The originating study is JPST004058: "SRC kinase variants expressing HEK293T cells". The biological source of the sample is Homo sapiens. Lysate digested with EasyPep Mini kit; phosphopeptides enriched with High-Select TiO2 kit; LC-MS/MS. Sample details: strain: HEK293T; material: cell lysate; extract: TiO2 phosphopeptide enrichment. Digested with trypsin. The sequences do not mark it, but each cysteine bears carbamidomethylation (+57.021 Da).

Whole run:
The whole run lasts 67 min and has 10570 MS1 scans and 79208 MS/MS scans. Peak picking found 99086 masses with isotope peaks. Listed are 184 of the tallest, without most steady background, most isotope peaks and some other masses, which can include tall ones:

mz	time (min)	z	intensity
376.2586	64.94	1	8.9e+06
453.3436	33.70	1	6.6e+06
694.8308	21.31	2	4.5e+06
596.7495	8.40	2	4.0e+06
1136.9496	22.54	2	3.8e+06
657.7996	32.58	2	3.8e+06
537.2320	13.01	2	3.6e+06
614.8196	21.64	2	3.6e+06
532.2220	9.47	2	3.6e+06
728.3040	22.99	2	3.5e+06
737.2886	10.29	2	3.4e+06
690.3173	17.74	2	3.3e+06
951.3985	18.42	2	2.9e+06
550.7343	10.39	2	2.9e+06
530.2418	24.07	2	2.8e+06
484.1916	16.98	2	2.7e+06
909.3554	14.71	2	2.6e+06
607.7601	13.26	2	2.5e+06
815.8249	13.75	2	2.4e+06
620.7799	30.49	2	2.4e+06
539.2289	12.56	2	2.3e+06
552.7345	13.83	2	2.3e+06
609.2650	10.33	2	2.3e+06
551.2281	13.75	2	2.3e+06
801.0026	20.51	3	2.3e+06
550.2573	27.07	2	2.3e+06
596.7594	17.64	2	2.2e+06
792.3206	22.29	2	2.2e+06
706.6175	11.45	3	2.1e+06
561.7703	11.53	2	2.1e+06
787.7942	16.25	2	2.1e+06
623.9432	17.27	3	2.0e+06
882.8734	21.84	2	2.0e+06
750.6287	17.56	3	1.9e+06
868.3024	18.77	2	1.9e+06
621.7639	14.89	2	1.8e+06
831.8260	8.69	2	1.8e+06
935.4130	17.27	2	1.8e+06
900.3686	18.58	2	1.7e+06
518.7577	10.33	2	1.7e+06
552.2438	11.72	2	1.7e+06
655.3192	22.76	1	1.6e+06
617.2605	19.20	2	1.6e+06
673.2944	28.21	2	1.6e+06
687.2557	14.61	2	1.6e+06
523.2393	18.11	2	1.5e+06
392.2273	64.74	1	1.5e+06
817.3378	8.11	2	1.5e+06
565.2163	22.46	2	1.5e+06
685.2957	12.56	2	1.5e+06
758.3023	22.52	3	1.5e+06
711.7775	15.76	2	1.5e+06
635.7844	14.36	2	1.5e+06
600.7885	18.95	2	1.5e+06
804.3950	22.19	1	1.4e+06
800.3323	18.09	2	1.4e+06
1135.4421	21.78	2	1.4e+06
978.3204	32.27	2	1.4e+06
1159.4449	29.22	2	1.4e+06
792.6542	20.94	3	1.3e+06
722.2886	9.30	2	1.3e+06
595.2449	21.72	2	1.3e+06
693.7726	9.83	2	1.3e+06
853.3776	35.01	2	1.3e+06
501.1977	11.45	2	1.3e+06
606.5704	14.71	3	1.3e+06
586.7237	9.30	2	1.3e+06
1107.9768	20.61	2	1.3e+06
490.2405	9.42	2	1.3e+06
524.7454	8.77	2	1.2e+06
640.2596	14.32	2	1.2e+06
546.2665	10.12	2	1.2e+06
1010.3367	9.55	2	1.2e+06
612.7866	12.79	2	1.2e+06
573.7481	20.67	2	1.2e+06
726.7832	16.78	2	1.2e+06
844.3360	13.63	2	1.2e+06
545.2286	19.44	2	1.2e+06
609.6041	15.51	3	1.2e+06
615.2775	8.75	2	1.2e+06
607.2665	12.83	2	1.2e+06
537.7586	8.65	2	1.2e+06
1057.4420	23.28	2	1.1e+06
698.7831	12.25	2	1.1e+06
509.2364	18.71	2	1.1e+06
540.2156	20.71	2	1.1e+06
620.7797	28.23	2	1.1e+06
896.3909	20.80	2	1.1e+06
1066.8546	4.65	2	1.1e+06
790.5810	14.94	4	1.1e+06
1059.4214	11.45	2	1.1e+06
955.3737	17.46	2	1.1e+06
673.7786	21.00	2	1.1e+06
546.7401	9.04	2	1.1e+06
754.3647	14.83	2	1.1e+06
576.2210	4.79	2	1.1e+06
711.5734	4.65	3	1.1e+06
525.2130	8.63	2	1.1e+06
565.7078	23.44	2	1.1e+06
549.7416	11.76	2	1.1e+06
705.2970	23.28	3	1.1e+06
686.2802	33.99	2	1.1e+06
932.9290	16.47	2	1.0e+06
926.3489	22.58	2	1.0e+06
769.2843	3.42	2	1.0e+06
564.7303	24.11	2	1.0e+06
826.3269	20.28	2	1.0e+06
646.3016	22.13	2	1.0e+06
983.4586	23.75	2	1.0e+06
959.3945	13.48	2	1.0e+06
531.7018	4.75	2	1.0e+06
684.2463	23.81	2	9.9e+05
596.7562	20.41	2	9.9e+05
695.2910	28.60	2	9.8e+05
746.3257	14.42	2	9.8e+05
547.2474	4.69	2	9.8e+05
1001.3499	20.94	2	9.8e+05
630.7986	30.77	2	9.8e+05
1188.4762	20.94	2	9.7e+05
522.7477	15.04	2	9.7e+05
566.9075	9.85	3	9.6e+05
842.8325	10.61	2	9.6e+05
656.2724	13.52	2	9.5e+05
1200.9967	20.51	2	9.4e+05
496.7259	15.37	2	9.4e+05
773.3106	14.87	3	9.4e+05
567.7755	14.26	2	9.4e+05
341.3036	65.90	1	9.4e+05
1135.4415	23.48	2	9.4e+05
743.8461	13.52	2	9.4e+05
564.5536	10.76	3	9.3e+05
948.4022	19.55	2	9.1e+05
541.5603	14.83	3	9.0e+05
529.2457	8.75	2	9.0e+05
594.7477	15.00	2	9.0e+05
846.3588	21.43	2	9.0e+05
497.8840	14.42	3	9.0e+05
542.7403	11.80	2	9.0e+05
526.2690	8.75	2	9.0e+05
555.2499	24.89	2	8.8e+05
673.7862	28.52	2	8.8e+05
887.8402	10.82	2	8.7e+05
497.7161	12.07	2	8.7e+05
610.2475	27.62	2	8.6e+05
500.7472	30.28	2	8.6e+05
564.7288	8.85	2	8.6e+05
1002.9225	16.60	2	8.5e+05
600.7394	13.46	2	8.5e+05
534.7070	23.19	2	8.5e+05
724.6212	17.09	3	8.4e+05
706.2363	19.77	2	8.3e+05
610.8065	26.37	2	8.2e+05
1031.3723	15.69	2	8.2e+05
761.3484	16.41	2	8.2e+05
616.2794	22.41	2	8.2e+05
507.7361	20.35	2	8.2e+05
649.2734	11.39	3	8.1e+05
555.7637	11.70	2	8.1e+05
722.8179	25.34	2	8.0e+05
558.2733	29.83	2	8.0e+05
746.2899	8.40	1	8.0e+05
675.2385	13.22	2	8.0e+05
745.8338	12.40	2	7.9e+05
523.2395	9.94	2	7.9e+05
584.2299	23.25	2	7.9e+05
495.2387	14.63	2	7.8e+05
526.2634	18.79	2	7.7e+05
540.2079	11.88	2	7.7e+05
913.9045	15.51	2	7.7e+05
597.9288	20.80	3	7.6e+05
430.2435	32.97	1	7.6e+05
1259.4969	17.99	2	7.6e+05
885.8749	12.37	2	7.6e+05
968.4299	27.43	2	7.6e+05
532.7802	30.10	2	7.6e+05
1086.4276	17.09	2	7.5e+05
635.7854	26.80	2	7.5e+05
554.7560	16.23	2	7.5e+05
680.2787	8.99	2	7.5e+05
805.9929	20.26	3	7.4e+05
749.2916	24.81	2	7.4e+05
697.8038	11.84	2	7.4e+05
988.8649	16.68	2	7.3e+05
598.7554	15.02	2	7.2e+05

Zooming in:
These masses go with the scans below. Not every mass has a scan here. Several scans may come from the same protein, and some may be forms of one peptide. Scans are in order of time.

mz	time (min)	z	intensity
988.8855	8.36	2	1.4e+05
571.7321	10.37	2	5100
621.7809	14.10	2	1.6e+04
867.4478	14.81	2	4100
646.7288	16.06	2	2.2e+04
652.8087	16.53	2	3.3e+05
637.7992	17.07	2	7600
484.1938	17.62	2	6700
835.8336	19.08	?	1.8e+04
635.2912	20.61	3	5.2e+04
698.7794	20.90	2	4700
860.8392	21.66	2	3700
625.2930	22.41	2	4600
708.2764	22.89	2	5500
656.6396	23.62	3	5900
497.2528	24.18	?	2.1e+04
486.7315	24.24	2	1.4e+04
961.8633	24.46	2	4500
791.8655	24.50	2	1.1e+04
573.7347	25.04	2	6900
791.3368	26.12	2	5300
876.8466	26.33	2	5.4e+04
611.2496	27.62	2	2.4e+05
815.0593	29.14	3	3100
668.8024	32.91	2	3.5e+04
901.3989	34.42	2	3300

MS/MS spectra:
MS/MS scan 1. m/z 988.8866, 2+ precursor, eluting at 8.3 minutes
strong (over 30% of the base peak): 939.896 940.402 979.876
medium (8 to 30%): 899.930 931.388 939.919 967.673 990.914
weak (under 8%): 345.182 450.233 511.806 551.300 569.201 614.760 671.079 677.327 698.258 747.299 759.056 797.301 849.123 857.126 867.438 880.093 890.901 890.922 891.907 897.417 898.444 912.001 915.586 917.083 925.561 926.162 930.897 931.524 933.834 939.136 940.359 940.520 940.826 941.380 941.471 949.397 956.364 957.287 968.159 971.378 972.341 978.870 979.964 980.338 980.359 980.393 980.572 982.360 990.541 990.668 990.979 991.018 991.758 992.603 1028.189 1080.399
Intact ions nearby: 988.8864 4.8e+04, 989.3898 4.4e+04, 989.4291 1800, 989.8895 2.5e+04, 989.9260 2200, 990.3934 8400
Best match: S[Phospho]RTGSESS[Phospho]QTGTSTTSSR (confidence 0.10) or S[Phospho]RTGSES[Phospho]SQTGTSTTSSR (confidence 0.10) or SRTGS[Phospho]ESS[Phospho]QTGTSTTSSR (confidence 0.10) or SRTGS[Phospho]ES[Phospho]SQTGTSTTSSR (confidence 0.10)
These differ only in where the modification sits.
From: Eukaryotic translation initiation factor 4B (EIF4B, P23588), if the peptide is right
Interpreted peaks, assuming the first: 450.233 [y4]; 897.417 [y9]; 569.201 [b5]; 698.258 [b6]; 982.360 [b9-H3PO4]; 939.896 [prec-H3PO4 2+]; 979.876 [prec-H2O 2+]; 980.359 [prec-NH3 2+]; 940.402 [prec-H3PO4 2+ 13C]

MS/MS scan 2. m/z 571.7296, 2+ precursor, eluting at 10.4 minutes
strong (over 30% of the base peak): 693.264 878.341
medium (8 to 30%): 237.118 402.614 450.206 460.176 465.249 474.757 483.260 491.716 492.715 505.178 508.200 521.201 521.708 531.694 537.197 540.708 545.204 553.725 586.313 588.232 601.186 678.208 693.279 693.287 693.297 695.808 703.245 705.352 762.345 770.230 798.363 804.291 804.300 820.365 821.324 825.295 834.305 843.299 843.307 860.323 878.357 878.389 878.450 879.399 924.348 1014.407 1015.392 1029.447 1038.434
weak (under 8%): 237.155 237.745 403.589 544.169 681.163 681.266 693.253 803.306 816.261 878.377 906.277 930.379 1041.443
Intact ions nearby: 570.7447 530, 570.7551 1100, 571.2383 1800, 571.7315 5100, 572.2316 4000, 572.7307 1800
Best match: TYGQSTY[Phospho]SR (confidence 0.99)
From: 26S proteasome regulatory subunit 7 (PSMC2, P35998)
Interpreted peaks: 505.178 [y3]; 693.264 [y5]; 821.324 [y6]; 878.341 [y7]; 521.201 [y8 2+]; 450.206 [b4]; 803.306 [y6-H2O]; 804.291 [y6-NH3]; 860.323 [y7-H2O]

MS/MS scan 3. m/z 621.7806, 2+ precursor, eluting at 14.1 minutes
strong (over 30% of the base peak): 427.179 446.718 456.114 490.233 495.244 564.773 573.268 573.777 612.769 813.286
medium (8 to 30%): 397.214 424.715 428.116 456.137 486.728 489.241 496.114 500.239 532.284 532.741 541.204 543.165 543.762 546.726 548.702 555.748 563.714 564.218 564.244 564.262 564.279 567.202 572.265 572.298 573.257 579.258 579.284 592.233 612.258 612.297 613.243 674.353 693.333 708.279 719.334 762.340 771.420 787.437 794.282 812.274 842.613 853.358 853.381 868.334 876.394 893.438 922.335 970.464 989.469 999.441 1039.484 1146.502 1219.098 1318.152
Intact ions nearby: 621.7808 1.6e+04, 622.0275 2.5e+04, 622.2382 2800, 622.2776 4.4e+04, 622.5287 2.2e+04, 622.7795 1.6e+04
Best match: PDY[Phospho]LGADQRK (confidence 0.90)
From: 26S proteasome regulatory subunit 7 (PSMC2, P35998)
Interpreted peaks: 674.353 [y6]; 787.437 [y7]; 456.114 [b3]; 812.274 [b7]; 564.244 [y9-H2O 2+]; 922.335 [b8-H2O]; 428.116 [a3]; 612.769 [prec-H2O 2+]

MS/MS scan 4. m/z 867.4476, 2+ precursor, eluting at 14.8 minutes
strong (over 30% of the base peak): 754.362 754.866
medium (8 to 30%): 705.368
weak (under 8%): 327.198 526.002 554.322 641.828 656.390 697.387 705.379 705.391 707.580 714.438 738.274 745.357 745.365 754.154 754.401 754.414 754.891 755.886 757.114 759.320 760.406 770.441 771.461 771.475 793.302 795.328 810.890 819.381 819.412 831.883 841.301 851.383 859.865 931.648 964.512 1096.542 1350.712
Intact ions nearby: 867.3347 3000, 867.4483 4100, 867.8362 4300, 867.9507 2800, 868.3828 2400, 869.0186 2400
Best match: unknown

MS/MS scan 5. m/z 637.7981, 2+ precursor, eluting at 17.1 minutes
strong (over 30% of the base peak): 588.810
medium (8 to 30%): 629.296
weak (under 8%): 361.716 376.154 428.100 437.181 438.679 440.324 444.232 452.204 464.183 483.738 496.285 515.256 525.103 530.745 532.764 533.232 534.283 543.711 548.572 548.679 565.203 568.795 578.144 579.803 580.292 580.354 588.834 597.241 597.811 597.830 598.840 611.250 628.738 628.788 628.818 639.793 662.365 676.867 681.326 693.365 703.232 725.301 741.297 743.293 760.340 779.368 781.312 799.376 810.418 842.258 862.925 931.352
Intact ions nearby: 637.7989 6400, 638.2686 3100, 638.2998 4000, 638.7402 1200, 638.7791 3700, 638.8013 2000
Best match: LPREPS[Phospho]NPER (confidence 0.90)
From: Eukaryotic translation initiation factor 4B (EIF4B, P23588)
Interpreted peaks: 515.256 [y4]; 496.285 [b4]; 760.340 [b6]; 681.326 [y6-H3PO4]; 483.738 [y8-H3PO4 2+]; 662.365 [b6-H3PO4]; 588.810 [prec-H3PO4 2+]; 628.788 [prec-H2O 2+]; 629.296 [prec-NH3 2+]

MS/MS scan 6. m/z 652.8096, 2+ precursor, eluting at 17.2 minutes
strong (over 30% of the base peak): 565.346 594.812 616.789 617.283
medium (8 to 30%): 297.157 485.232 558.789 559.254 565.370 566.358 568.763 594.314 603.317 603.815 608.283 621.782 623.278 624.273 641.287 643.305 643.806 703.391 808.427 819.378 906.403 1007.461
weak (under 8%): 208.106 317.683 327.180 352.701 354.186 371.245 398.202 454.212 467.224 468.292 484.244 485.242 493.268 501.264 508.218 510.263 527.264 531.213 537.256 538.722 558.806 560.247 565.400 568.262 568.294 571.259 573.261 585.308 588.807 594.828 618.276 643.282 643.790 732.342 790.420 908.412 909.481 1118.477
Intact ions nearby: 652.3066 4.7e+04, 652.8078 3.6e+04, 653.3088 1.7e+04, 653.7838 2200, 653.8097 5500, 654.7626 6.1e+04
Best match: none found

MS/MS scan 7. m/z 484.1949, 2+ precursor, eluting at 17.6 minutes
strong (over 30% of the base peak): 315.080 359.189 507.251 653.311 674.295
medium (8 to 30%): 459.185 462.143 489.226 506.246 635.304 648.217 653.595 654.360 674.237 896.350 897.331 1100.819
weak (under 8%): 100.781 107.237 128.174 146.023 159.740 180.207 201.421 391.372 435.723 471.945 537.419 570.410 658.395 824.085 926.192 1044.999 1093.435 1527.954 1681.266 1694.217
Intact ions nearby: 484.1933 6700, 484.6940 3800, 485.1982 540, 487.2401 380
Best match: AY[Phospho]FETEK (confidence 0.95)
From: Eukaryotic peptide chain release factor GTP-binding subunit ERF3A (GSPT1, P15170)
Interpreted peaks: 506.246 [y4]; 653.311 [y5]; 896.350 [y6]; 315.080 [b2]; 462.143 [b3]; 359.189 [y3-H2O]; 489.226 [y4-NH3]; 635.304 [y5-H2O]

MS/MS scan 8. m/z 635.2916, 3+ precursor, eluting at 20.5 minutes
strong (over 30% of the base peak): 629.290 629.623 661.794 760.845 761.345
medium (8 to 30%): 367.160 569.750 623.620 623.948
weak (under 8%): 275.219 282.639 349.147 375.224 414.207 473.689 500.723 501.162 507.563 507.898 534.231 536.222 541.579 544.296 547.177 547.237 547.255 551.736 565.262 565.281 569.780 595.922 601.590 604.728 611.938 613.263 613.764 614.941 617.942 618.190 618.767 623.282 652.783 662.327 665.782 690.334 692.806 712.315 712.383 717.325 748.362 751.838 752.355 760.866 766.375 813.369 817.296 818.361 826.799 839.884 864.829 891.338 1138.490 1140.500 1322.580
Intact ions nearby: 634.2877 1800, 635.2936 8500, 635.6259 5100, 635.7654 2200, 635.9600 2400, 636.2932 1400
Best match: no confident match

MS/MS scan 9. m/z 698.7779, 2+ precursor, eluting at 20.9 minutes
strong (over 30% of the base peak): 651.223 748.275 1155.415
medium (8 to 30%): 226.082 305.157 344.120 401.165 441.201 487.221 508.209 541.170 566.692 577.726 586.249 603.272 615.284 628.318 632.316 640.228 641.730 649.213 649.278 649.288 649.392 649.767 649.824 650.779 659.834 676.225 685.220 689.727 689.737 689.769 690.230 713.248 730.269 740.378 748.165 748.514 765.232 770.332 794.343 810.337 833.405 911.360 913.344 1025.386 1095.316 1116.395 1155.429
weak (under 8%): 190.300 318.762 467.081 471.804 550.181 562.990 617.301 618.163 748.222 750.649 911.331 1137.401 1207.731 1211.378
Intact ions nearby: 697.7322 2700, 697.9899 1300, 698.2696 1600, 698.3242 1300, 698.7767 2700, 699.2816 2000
Best match: EIENYPTCY[Phospho]K (confidence 0.99)
From: Gamma-soluble NSF attachment protein (NAPG, Q99747)
Interpreted peaks: 550.181 [y3]; 651.223 [y4]; 748.275 [y5]; 911.331 [y6]; 1025.386 [y7]; 577.726 [y8 2+]; 649.278 [b5]; 730.269 [y5-H2O]; 1137.401 [y8-NH3]; 689.769 [prec-H2O 2+]

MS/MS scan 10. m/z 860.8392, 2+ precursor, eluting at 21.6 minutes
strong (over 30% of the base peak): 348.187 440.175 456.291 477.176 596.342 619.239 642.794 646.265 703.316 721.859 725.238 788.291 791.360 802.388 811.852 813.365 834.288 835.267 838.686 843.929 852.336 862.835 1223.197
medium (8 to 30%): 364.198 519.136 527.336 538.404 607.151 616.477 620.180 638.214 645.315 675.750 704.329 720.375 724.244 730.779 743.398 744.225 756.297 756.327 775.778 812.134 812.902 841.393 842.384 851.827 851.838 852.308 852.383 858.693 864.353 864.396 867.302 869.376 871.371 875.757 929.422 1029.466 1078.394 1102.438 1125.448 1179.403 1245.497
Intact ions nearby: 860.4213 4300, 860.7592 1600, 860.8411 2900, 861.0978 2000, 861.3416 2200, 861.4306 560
Best match: LGSDMDHLQSCY[Phospho]SK (confidence 0.90)
From: Afadin- and alpha-actinin-binding protein (SSX2IP, Q9Y2D8)
Interpreted peaks: 477.176 [y3]; 724.244 [y5]; 852.308 [y6]; 1102.438 [y8]; 775.778 [y12 2+]; 619.239 [b6]; 756.297 [b7]; 869.376 [b8]; 620.180 [y4-NH3]; 834.288 [y6-H2O]; 835.267 [y6-NH3]; 841.393 [a8]; 811.852 [prec-H3PO4 2+]; 851.838 [prec-H2O 2+]; 852.336 [prec-NH3 2+]

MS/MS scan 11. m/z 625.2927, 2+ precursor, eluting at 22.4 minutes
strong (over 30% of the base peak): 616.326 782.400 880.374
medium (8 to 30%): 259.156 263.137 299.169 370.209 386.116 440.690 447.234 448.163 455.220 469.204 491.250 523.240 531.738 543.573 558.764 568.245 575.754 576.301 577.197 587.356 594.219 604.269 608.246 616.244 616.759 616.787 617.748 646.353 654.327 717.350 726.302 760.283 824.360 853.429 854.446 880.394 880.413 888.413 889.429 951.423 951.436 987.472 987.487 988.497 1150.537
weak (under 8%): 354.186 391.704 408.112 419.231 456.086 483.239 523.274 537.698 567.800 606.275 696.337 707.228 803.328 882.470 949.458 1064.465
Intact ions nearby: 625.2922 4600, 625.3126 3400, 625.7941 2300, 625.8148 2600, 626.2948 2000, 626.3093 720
Best match: VAQAPS[Phospho]PCIAR (confidence 0.99)
From: Isoform 2 of AF4/FMR2 family member 1 (AFF1, P51825-2)
Interpreted peaks: 616.326 [y5]; 880.374 [y7]; 440.690 [y7 2+]; 951.423 [y8]; 575.754 [y10 2+]; 299.169 [b3]; 370.209 [b4]; 782.400 [y7-H3PO4]; 391.704 [y7-H3PO4 2+]; 853.429 [y8-H3PO4]; 491.250 [y9-H3PO4 2+]; 616.244 [b6-H2O]; 576.301 [prec-H3PO4 2+]; 616.787 [prec-NH3 2+]

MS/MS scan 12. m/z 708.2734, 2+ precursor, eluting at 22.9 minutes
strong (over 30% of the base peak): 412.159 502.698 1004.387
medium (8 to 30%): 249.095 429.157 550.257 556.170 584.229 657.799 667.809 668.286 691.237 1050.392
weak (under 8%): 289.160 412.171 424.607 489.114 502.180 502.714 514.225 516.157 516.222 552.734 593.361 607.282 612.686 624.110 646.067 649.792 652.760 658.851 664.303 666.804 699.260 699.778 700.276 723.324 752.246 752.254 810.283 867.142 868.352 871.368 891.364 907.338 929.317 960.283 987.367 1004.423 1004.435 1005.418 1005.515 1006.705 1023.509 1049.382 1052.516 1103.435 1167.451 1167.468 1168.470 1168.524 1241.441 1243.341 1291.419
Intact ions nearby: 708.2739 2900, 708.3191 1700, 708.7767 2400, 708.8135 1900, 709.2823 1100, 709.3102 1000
Best match: [Gln->pyro-Glu]-QHYPY[Phospho]GGPYDR (confidence 0.99)
From: AT-rich interactive domain-containing protein 1A (ARID1A, O14497)
Interpreted peaks: 550.257 [y4]; 607.282 [y5]; 664.303 [y6]; 907.338 [y7]; 1004.387 [y8]; 502.698 [y8 2+]; 1167.451 [y9]; 584.229 [y9 2+]; 652.760 [y10 2+]; 249.095 [b2]; 412.159 [b3]; 752.246 [b5]; 1241.441 [b10]; 987.367 [y8-NH3]; 699.260 [prec-H2O 2+]

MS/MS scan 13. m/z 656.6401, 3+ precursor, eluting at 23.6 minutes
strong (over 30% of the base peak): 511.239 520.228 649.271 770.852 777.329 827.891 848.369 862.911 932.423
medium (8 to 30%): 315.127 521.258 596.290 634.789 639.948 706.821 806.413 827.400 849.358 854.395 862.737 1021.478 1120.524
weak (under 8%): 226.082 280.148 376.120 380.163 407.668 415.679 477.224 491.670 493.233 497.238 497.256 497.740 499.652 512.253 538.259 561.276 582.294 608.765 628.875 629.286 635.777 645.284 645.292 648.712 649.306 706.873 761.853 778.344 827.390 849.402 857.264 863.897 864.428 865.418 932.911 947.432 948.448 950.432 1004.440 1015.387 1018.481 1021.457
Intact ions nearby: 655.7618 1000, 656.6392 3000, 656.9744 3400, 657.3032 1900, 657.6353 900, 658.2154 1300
Best match: NEAIQAAHDAVAQEGQCR (confidence 0.99)
From: Ubiquitin carboxyl-terminal hydrolase isozyme L1 (UCHL1, P09936)
Interpreted peaks: 520.228 [y4]; 649.271 [y5]; 777.329 [y6]; 848.369 [y7]; 947.432 [y8]; 1018.481 [y9]; 635.777 [y11 2+]; 706.821 [y13 2+]; 770.852 [y14 2+]; 827.390 [y15 2+]; 862.911 [y16 2+]; 315.127 [b3]; 950.432 [b9]; 1021.478 [b10]; 511.239 [b10 2+]; 1120.524 [b11]; 596.290 [b12 2+]; 380.163 [y6-H2O 2+]; 415.679 [y7-H2O 2+]; 761.853 [y14-H2O 2+]; 854.395 [y16-NH3 2+]; 226.082 [b2-H2O]; 538.259 [b5-H2O]; 932.423 [b9-H2O]; 1004.440 [b10-NH3]

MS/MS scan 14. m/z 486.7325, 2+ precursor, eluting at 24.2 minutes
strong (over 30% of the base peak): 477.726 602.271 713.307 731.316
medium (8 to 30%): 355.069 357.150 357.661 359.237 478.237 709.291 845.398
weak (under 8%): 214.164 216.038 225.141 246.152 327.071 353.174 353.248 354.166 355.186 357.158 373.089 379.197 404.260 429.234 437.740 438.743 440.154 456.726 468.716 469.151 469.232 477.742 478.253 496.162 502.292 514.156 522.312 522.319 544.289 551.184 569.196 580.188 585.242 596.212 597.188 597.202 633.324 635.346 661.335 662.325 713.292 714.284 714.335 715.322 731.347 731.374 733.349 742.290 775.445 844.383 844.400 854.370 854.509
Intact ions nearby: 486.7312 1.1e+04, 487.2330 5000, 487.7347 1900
Best match: QLEY[Phospho]LAR (confidence 0.99)
From: Double-stranded RNA-binding protein Staufen homolog 2 (STAU2, Q9NUL3)
Interpreted peaks: 246.152 [y2]; 359.237 [y3]; 602.271 [y4]; 731.316 [y5]; 844.400 [y6]; 585.242 [y4-NH3]; 713.307 [y5-H2O]; 714.284 [y5-NH3]; 357.158 [y5-H2O 2+]; 354.166 [b3-NH3]; 596.212 [b4-H2O]; 597.202 [b4-NH3]; 709.291 [b5-H2O]; 437.740 [prec-H3PO4 2+]; 477.726 [prec-H2O 2+]

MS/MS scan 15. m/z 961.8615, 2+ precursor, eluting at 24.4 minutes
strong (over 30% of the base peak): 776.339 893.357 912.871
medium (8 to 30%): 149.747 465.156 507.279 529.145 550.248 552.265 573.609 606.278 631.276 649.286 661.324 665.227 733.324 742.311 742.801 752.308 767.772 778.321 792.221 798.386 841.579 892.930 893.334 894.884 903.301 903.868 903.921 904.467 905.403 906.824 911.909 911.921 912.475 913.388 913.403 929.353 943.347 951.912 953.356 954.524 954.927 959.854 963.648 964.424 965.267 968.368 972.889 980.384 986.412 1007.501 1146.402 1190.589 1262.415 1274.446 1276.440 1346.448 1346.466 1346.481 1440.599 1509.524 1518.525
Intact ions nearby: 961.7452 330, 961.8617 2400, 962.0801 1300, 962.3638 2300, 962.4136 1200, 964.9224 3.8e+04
Best match: IGDEYAEDSS[Phospho]DEEDIR (confidence 0.65) or IGDEYAEDS[Phospho]SDEEDIR (confidence 0.25)
These differ only in where the modification sits.
From: Ribosome biogenesis protein BOP1 (BOP1, Q14137)
Interpreted peaks, assuming the first: 661.324 [y5]; 776.339 [y6]; 943.347 [y7]; 1274.446 [y10]; 649.286 [b6]; 778.321 [b7]; 893.357 [b8]; 980.384 [b9]; 1262.415 [b11]; 631.276 [b6-H2O]; 912.871 [prec-H3PO4 2+]; 953.356 [prec-NH3 2+]

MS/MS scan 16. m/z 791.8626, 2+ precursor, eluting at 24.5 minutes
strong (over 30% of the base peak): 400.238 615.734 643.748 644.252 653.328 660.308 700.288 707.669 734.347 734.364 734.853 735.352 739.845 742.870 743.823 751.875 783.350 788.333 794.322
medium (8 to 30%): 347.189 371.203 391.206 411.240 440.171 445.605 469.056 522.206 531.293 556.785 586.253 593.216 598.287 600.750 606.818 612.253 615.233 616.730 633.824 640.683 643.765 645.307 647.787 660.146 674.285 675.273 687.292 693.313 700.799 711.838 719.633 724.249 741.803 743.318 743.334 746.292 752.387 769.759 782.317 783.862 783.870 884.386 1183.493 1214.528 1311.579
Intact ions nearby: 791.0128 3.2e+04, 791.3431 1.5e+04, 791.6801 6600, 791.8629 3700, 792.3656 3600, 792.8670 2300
Best match: DRPAMQLY[Phospho]QPGAR (confidence 0.90)
From: Regulator of nonsense transcripts 3B (UPF3B, Q9BZI7)
Interpreted peaks: 884.386 [y7]; 1214.528 [y10]; 1311.579 [y11]; 734.347 [y12 2+]; 1183.493 [b9]; 647.787 [y11-NH3 2+]; 742.870 [prec-H3PO4 2+]; 783.350 [prec-NH3 2+]; 734.853 [y12 2+ 13C]; 735.352 [y12 2+ 13C2]

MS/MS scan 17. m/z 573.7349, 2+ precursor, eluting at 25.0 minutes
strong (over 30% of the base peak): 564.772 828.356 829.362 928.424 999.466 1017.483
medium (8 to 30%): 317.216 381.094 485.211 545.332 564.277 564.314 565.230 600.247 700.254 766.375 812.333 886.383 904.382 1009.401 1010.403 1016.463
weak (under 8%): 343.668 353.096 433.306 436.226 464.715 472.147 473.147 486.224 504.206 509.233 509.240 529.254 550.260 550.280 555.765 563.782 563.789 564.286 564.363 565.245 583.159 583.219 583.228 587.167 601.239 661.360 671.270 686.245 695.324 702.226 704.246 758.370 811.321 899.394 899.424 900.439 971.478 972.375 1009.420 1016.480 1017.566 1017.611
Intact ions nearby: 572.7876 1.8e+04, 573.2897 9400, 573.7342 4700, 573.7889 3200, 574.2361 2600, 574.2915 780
Best match: HY[Phospho]SDFLER (confidence 0.90)
From: DNA polymerase lambda (POLL, Q9UGP5)
Interpreted peaks: 564.314 [y4]; 766.375 [y6]; 1009.401 [y7]; 381.094 [b2]; 583.159 [b4]; 353.096 [a2]; 565.230 [prec-NH3 2+]; 1010.403 [y7 13C]

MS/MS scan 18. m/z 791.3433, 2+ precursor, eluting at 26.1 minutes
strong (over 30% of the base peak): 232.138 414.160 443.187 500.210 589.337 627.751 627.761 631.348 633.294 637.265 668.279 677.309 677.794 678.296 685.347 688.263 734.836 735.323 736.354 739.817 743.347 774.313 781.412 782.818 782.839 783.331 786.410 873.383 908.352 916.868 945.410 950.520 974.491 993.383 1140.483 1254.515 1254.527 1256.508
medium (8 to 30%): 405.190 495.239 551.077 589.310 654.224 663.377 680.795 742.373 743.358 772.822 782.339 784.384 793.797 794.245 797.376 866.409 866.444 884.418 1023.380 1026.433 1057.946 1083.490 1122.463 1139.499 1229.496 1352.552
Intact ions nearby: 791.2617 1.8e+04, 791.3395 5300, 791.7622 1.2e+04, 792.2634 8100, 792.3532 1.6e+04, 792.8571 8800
Best match: NNVDGHLY[Phospho]ELDGR (confidence 0.99)
From: Ubiquitin carboxyl-terminal hydrolase isozyme L1 (UCHL1, P09936)
Interpreted peaks: 232.138 [y2]; 945.410 [y7]; 1139.499 [y9]; 1254.515 [y10]; 627.761 [y10 2+]; 677.309 [y11 2+]; 443.187 [b4]; 500.210 [b5]; 637.265 [b6]; 993.383 [b8]; 1122.463 [y9-NH3]; 668.279 [y11-H2O 2+]; 782.339 [prec-H2O 2+]; 782.818 [prec-NH3 2+]; 782.839 [prec-H2O 2+ 13C]

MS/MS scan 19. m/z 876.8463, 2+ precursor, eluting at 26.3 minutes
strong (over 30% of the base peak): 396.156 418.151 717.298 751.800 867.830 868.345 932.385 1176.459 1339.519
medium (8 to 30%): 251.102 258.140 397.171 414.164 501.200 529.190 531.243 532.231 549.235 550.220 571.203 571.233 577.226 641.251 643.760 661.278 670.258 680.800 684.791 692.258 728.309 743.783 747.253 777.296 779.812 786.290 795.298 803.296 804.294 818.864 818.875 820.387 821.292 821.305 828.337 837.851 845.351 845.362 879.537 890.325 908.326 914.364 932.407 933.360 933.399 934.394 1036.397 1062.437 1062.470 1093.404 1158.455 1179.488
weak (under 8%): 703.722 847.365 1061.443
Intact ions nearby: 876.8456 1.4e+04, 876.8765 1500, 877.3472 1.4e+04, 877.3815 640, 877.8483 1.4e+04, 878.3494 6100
Best match: YSYYDESQGEIY[Phospho]R (confidence 0.99)
From: Protein MEMO1 (MEMO1, Q9Y316)
Interpreted peaks: 418.151 [y2]; 531.243 [y3]; 717.298 [y5]; 845.351 [y6]; 932.385 [y7]; 1061.443 [y8]; 1176.459 [y9]; 1339.519 [y10]; 670.258 [y10 2+]; 751.800 [y11 2+]; 795.298 [y12 2+]; 251.102 [b2]; 414.164 [b3]; 577.226 [b4]; 692.258 [b5]; 821.305 [b6]; 908.326 [b7]; 1036.397 [b8]; 1093.404 [b9]; 828.337 [y6-NH3]; 914.364 [y7-H2O]; 1158.455 [y9-H2O]; 396.156 [b3-H2O]; 803.296 [b6-H2O]; 890.325 [b7-H2O]; 549.235 [a4]; 867.830 [prec-H2O 2+]; 868.345 [prec-NH3 2+]; 529.190 [internal SYYD]; 571.203 [internal YYDE]

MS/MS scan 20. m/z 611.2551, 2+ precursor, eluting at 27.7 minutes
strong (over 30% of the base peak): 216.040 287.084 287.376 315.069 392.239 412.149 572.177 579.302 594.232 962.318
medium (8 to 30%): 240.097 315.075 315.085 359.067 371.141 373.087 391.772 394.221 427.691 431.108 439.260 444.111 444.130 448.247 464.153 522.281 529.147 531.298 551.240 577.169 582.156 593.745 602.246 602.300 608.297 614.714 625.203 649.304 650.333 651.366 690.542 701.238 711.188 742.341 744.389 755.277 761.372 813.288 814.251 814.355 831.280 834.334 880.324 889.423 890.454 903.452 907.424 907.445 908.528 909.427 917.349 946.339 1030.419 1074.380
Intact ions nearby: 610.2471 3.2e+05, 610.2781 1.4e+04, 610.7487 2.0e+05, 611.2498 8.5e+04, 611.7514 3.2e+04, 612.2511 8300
Best match: AY[Phospho]EQAGMMLK (confidence 0.99)
From: Gamma-soluble NSF attachment protein (NAPG, Q99747)
Interpreted peaks: 522.281 [y4]; 579.302 [y5]; 650.333 [y6]; 907.445 [y8]; 315.075 [b2]; 572.177 [b4]; 831.280 [b7]; 962.318 [b8]; 761.372 [y7-NH3]; 889.423 [y8-H2O]; 625.203 [b5-H2O]; 814.251 [b7-NH3]; 287.084 [a2]; 602.246 [prec-H2O 2+]

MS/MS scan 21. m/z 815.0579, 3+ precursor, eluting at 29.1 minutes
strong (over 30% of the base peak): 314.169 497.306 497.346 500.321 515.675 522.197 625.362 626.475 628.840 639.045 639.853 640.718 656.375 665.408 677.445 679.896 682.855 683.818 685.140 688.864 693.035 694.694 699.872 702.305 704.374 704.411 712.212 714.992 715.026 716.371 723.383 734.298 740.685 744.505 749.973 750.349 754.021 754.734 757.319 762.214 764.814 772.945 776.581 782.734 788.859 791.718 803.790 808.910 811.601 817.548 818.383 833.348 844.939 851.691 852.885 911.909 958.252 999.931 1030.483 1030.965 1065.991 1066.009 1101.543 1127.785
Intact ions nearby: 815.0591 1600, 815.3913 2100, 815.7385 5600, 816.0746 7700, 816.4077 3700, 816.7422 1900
Best match: ALQALQNEPIPERS[Phospho]PQNGESGK (confidence 0.55)
From: Double-stranded RNA-binding protein Staufen homolog 2 (STAU2, Q9NUL3), if the peptide is right
Interpreted peaks: 852.885 [y15 2+]; 1030.483 [y18 2+]; 1065.991 [y19 2+]; 497.306 [b5]; 625.362 [b6]; 702.305 [y7-NH3]

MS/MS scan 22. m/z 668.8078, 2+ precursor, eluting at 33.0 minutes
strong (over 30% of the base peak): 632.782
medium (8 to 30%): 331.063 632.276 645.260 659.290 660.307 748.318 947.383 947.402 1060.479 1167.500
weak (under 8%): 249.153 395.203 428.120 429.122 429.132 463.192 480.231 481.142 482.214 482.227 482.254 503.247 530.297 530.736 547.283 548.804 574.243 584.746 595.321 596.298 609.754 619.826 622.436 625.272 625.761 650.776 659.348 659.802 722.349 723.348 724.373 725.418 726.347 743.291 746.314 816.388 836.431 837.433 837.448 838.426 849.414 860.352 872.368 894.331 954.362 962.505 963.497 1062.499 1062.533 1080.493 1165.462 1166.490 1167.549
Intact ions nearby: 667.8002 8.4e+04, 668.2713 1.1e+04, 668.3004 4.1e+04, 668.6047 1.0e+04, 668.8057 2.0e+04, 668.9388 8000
Best match: IYISNTFS[Phospho]PSK (confidence 0.65) or IYISNTFSPS[Phospho]K (confidence 0.25)
These differ only in where the modification sits.
From: SWI/SNF-related matrix-associated actin-dependent regulator of chromatin subfamily D member 2 (SMARCD2, Q92925)
Interpreted peaks, assuming the first: 645.260 [y5]; 746.314 [y6]; 860.352 [y7]; 947.383 [y8]; 1060.479 [y9]; 530.736 [y9 2+]; 547.283 [y5-H3PO4]; 849.414 [y8-H3PO4]; 962.505 [y9-H3PO4]; 619.826 [prec-H3PO4 2+]; 659.802 [prec-H2O 2+]; 660.307 [prec-NH3 2+]

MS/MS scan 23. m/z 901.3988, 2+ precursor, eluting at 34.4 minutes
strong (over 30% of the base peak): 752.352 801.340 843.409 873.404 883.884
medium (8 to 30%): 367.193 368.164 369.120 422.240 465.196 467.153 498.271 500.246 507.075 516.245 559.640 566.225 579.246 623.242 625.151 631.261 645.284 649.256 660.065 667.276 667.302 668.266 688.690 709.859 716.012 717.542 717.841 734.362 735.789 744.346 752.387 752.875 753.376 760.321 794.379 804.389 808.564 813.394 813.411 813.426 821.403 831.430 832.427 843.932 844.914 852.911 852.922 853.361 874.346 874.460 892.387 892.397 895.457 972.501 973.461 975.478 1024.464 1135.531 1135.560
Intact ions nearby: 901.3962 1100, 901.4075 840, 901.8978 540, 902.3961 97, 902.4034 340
Best match: VTS[Phospho]PTTYVLDEDEPR (confidence 0.90)
From: Cytosolic carboxypeptidase 1 (AGTPBP1, Q9UPW5)
Interpreted peaks: 516.245 [y4]; 645.284 [y5]; 760.321 [y6]; 873.404 [y7]; 1135.531 [y9]; 717.841 [y12 2+]; 801.340 [y13 2+]; 566.225 [b5]; 667.276 [b6]; 752.352 [y13-H3PO4 2+]; 367.193 [b4-H3PO4]; 649.256 [b6-H2O]; 831.430 [b8-H3PO4]; 1024.464 [b9-H2O]; 892.397 [prec-H2O 2+]; 467.153 [internal TS[Phospho]PT]

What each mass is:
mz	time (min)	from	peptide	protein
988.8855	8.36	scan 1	S[Phospho]RTGSESS[Phospho]QTGTSTTSSR (only a guess)	EIF4B, if the peptide is right
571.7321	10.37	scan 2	TYGQSTY[Phospho]SR	PSMC2
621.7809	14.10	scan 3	PDY[Phospho]LGADQRK	PSMC2
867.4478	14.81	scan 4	no label	-
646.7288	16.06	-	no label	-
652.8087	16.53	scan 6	no label	-
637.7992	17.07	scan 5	LPREPS[Phospho]NPER	EIF4B
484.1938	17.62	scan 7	AY[Phospho]FETEK	GSPT1
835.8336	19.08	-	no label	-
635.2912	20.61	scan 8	no label	-
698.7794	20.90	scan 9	EIENYPTCY[Phospho]K	NAPG
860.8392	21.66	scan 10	LGSDMDHLQSCY[Phospho]SK	SSX2IP
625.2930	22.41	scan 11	VAQAPS[Phospho]PCIAR	AFF1
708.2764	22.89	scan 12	[Gln->pyro-Glu]-QHYPY[Phospho]GGPYDR	ARID1A
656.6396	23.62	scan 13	NEAIQAAHDAVAQEGQCR	UCHL1
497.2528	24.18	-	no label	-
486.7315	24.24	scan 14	QLEY[Phospho]LAR	STAU2
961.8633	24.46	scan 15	IGDEYAEDSS[Phospho]DEEDIR (site uncertain)	BOP1
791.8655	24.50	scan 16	DRPAMQLY[Phospho]QPGAR	UPF3B
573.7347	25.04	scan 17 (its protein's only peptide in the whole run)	HY[Phospho]SDFLER	POLL (rests on one peptide)
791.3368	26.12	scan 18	NNVDGHLY[Phospho]ELDGR	UCHL1
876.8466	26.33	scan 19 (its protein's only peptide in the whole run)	YSYYDESQGEIY[Phospho]R	MEMO1 (rests on one peptide)
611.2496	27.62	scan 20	AY[Phospho]EQAGMMLK	NAPG
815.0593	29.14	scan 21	ALQALQNEPIPERS[Phospho]PQNGESGK (uncertain)	STAU2, if the peptide is right
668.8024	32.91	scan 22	IYISNTFS[Phospho]PSK (site uncertain)	SMARCD2
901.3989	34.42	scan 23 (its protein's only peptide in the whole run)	VTS[Phospho]PTTYVLDEDEPR	AGTPBP1 (rests on one peptide)

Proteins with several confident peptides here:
- Scans 2 and 3: 2 peptides of 26S proteasome regulatory subunit 7 (PSMC2, P35998). These scans cover residues 2-11 and 35-43 of its 433 residues.
- Scans 9 and 20: 2 peptides of Gamma-soluble NSF attachment protein (NAPG, Q99747). These scans cover residues 77-86 and 186-195 of its 312 residues.
- Scans 13 and 18: 2 peptides of Ubiquitin carboxyl-terminal hydrolase isozyme L1 (UCHL1, P09936). These scans cover residues 136-153 and 166-178 of its 223 residues.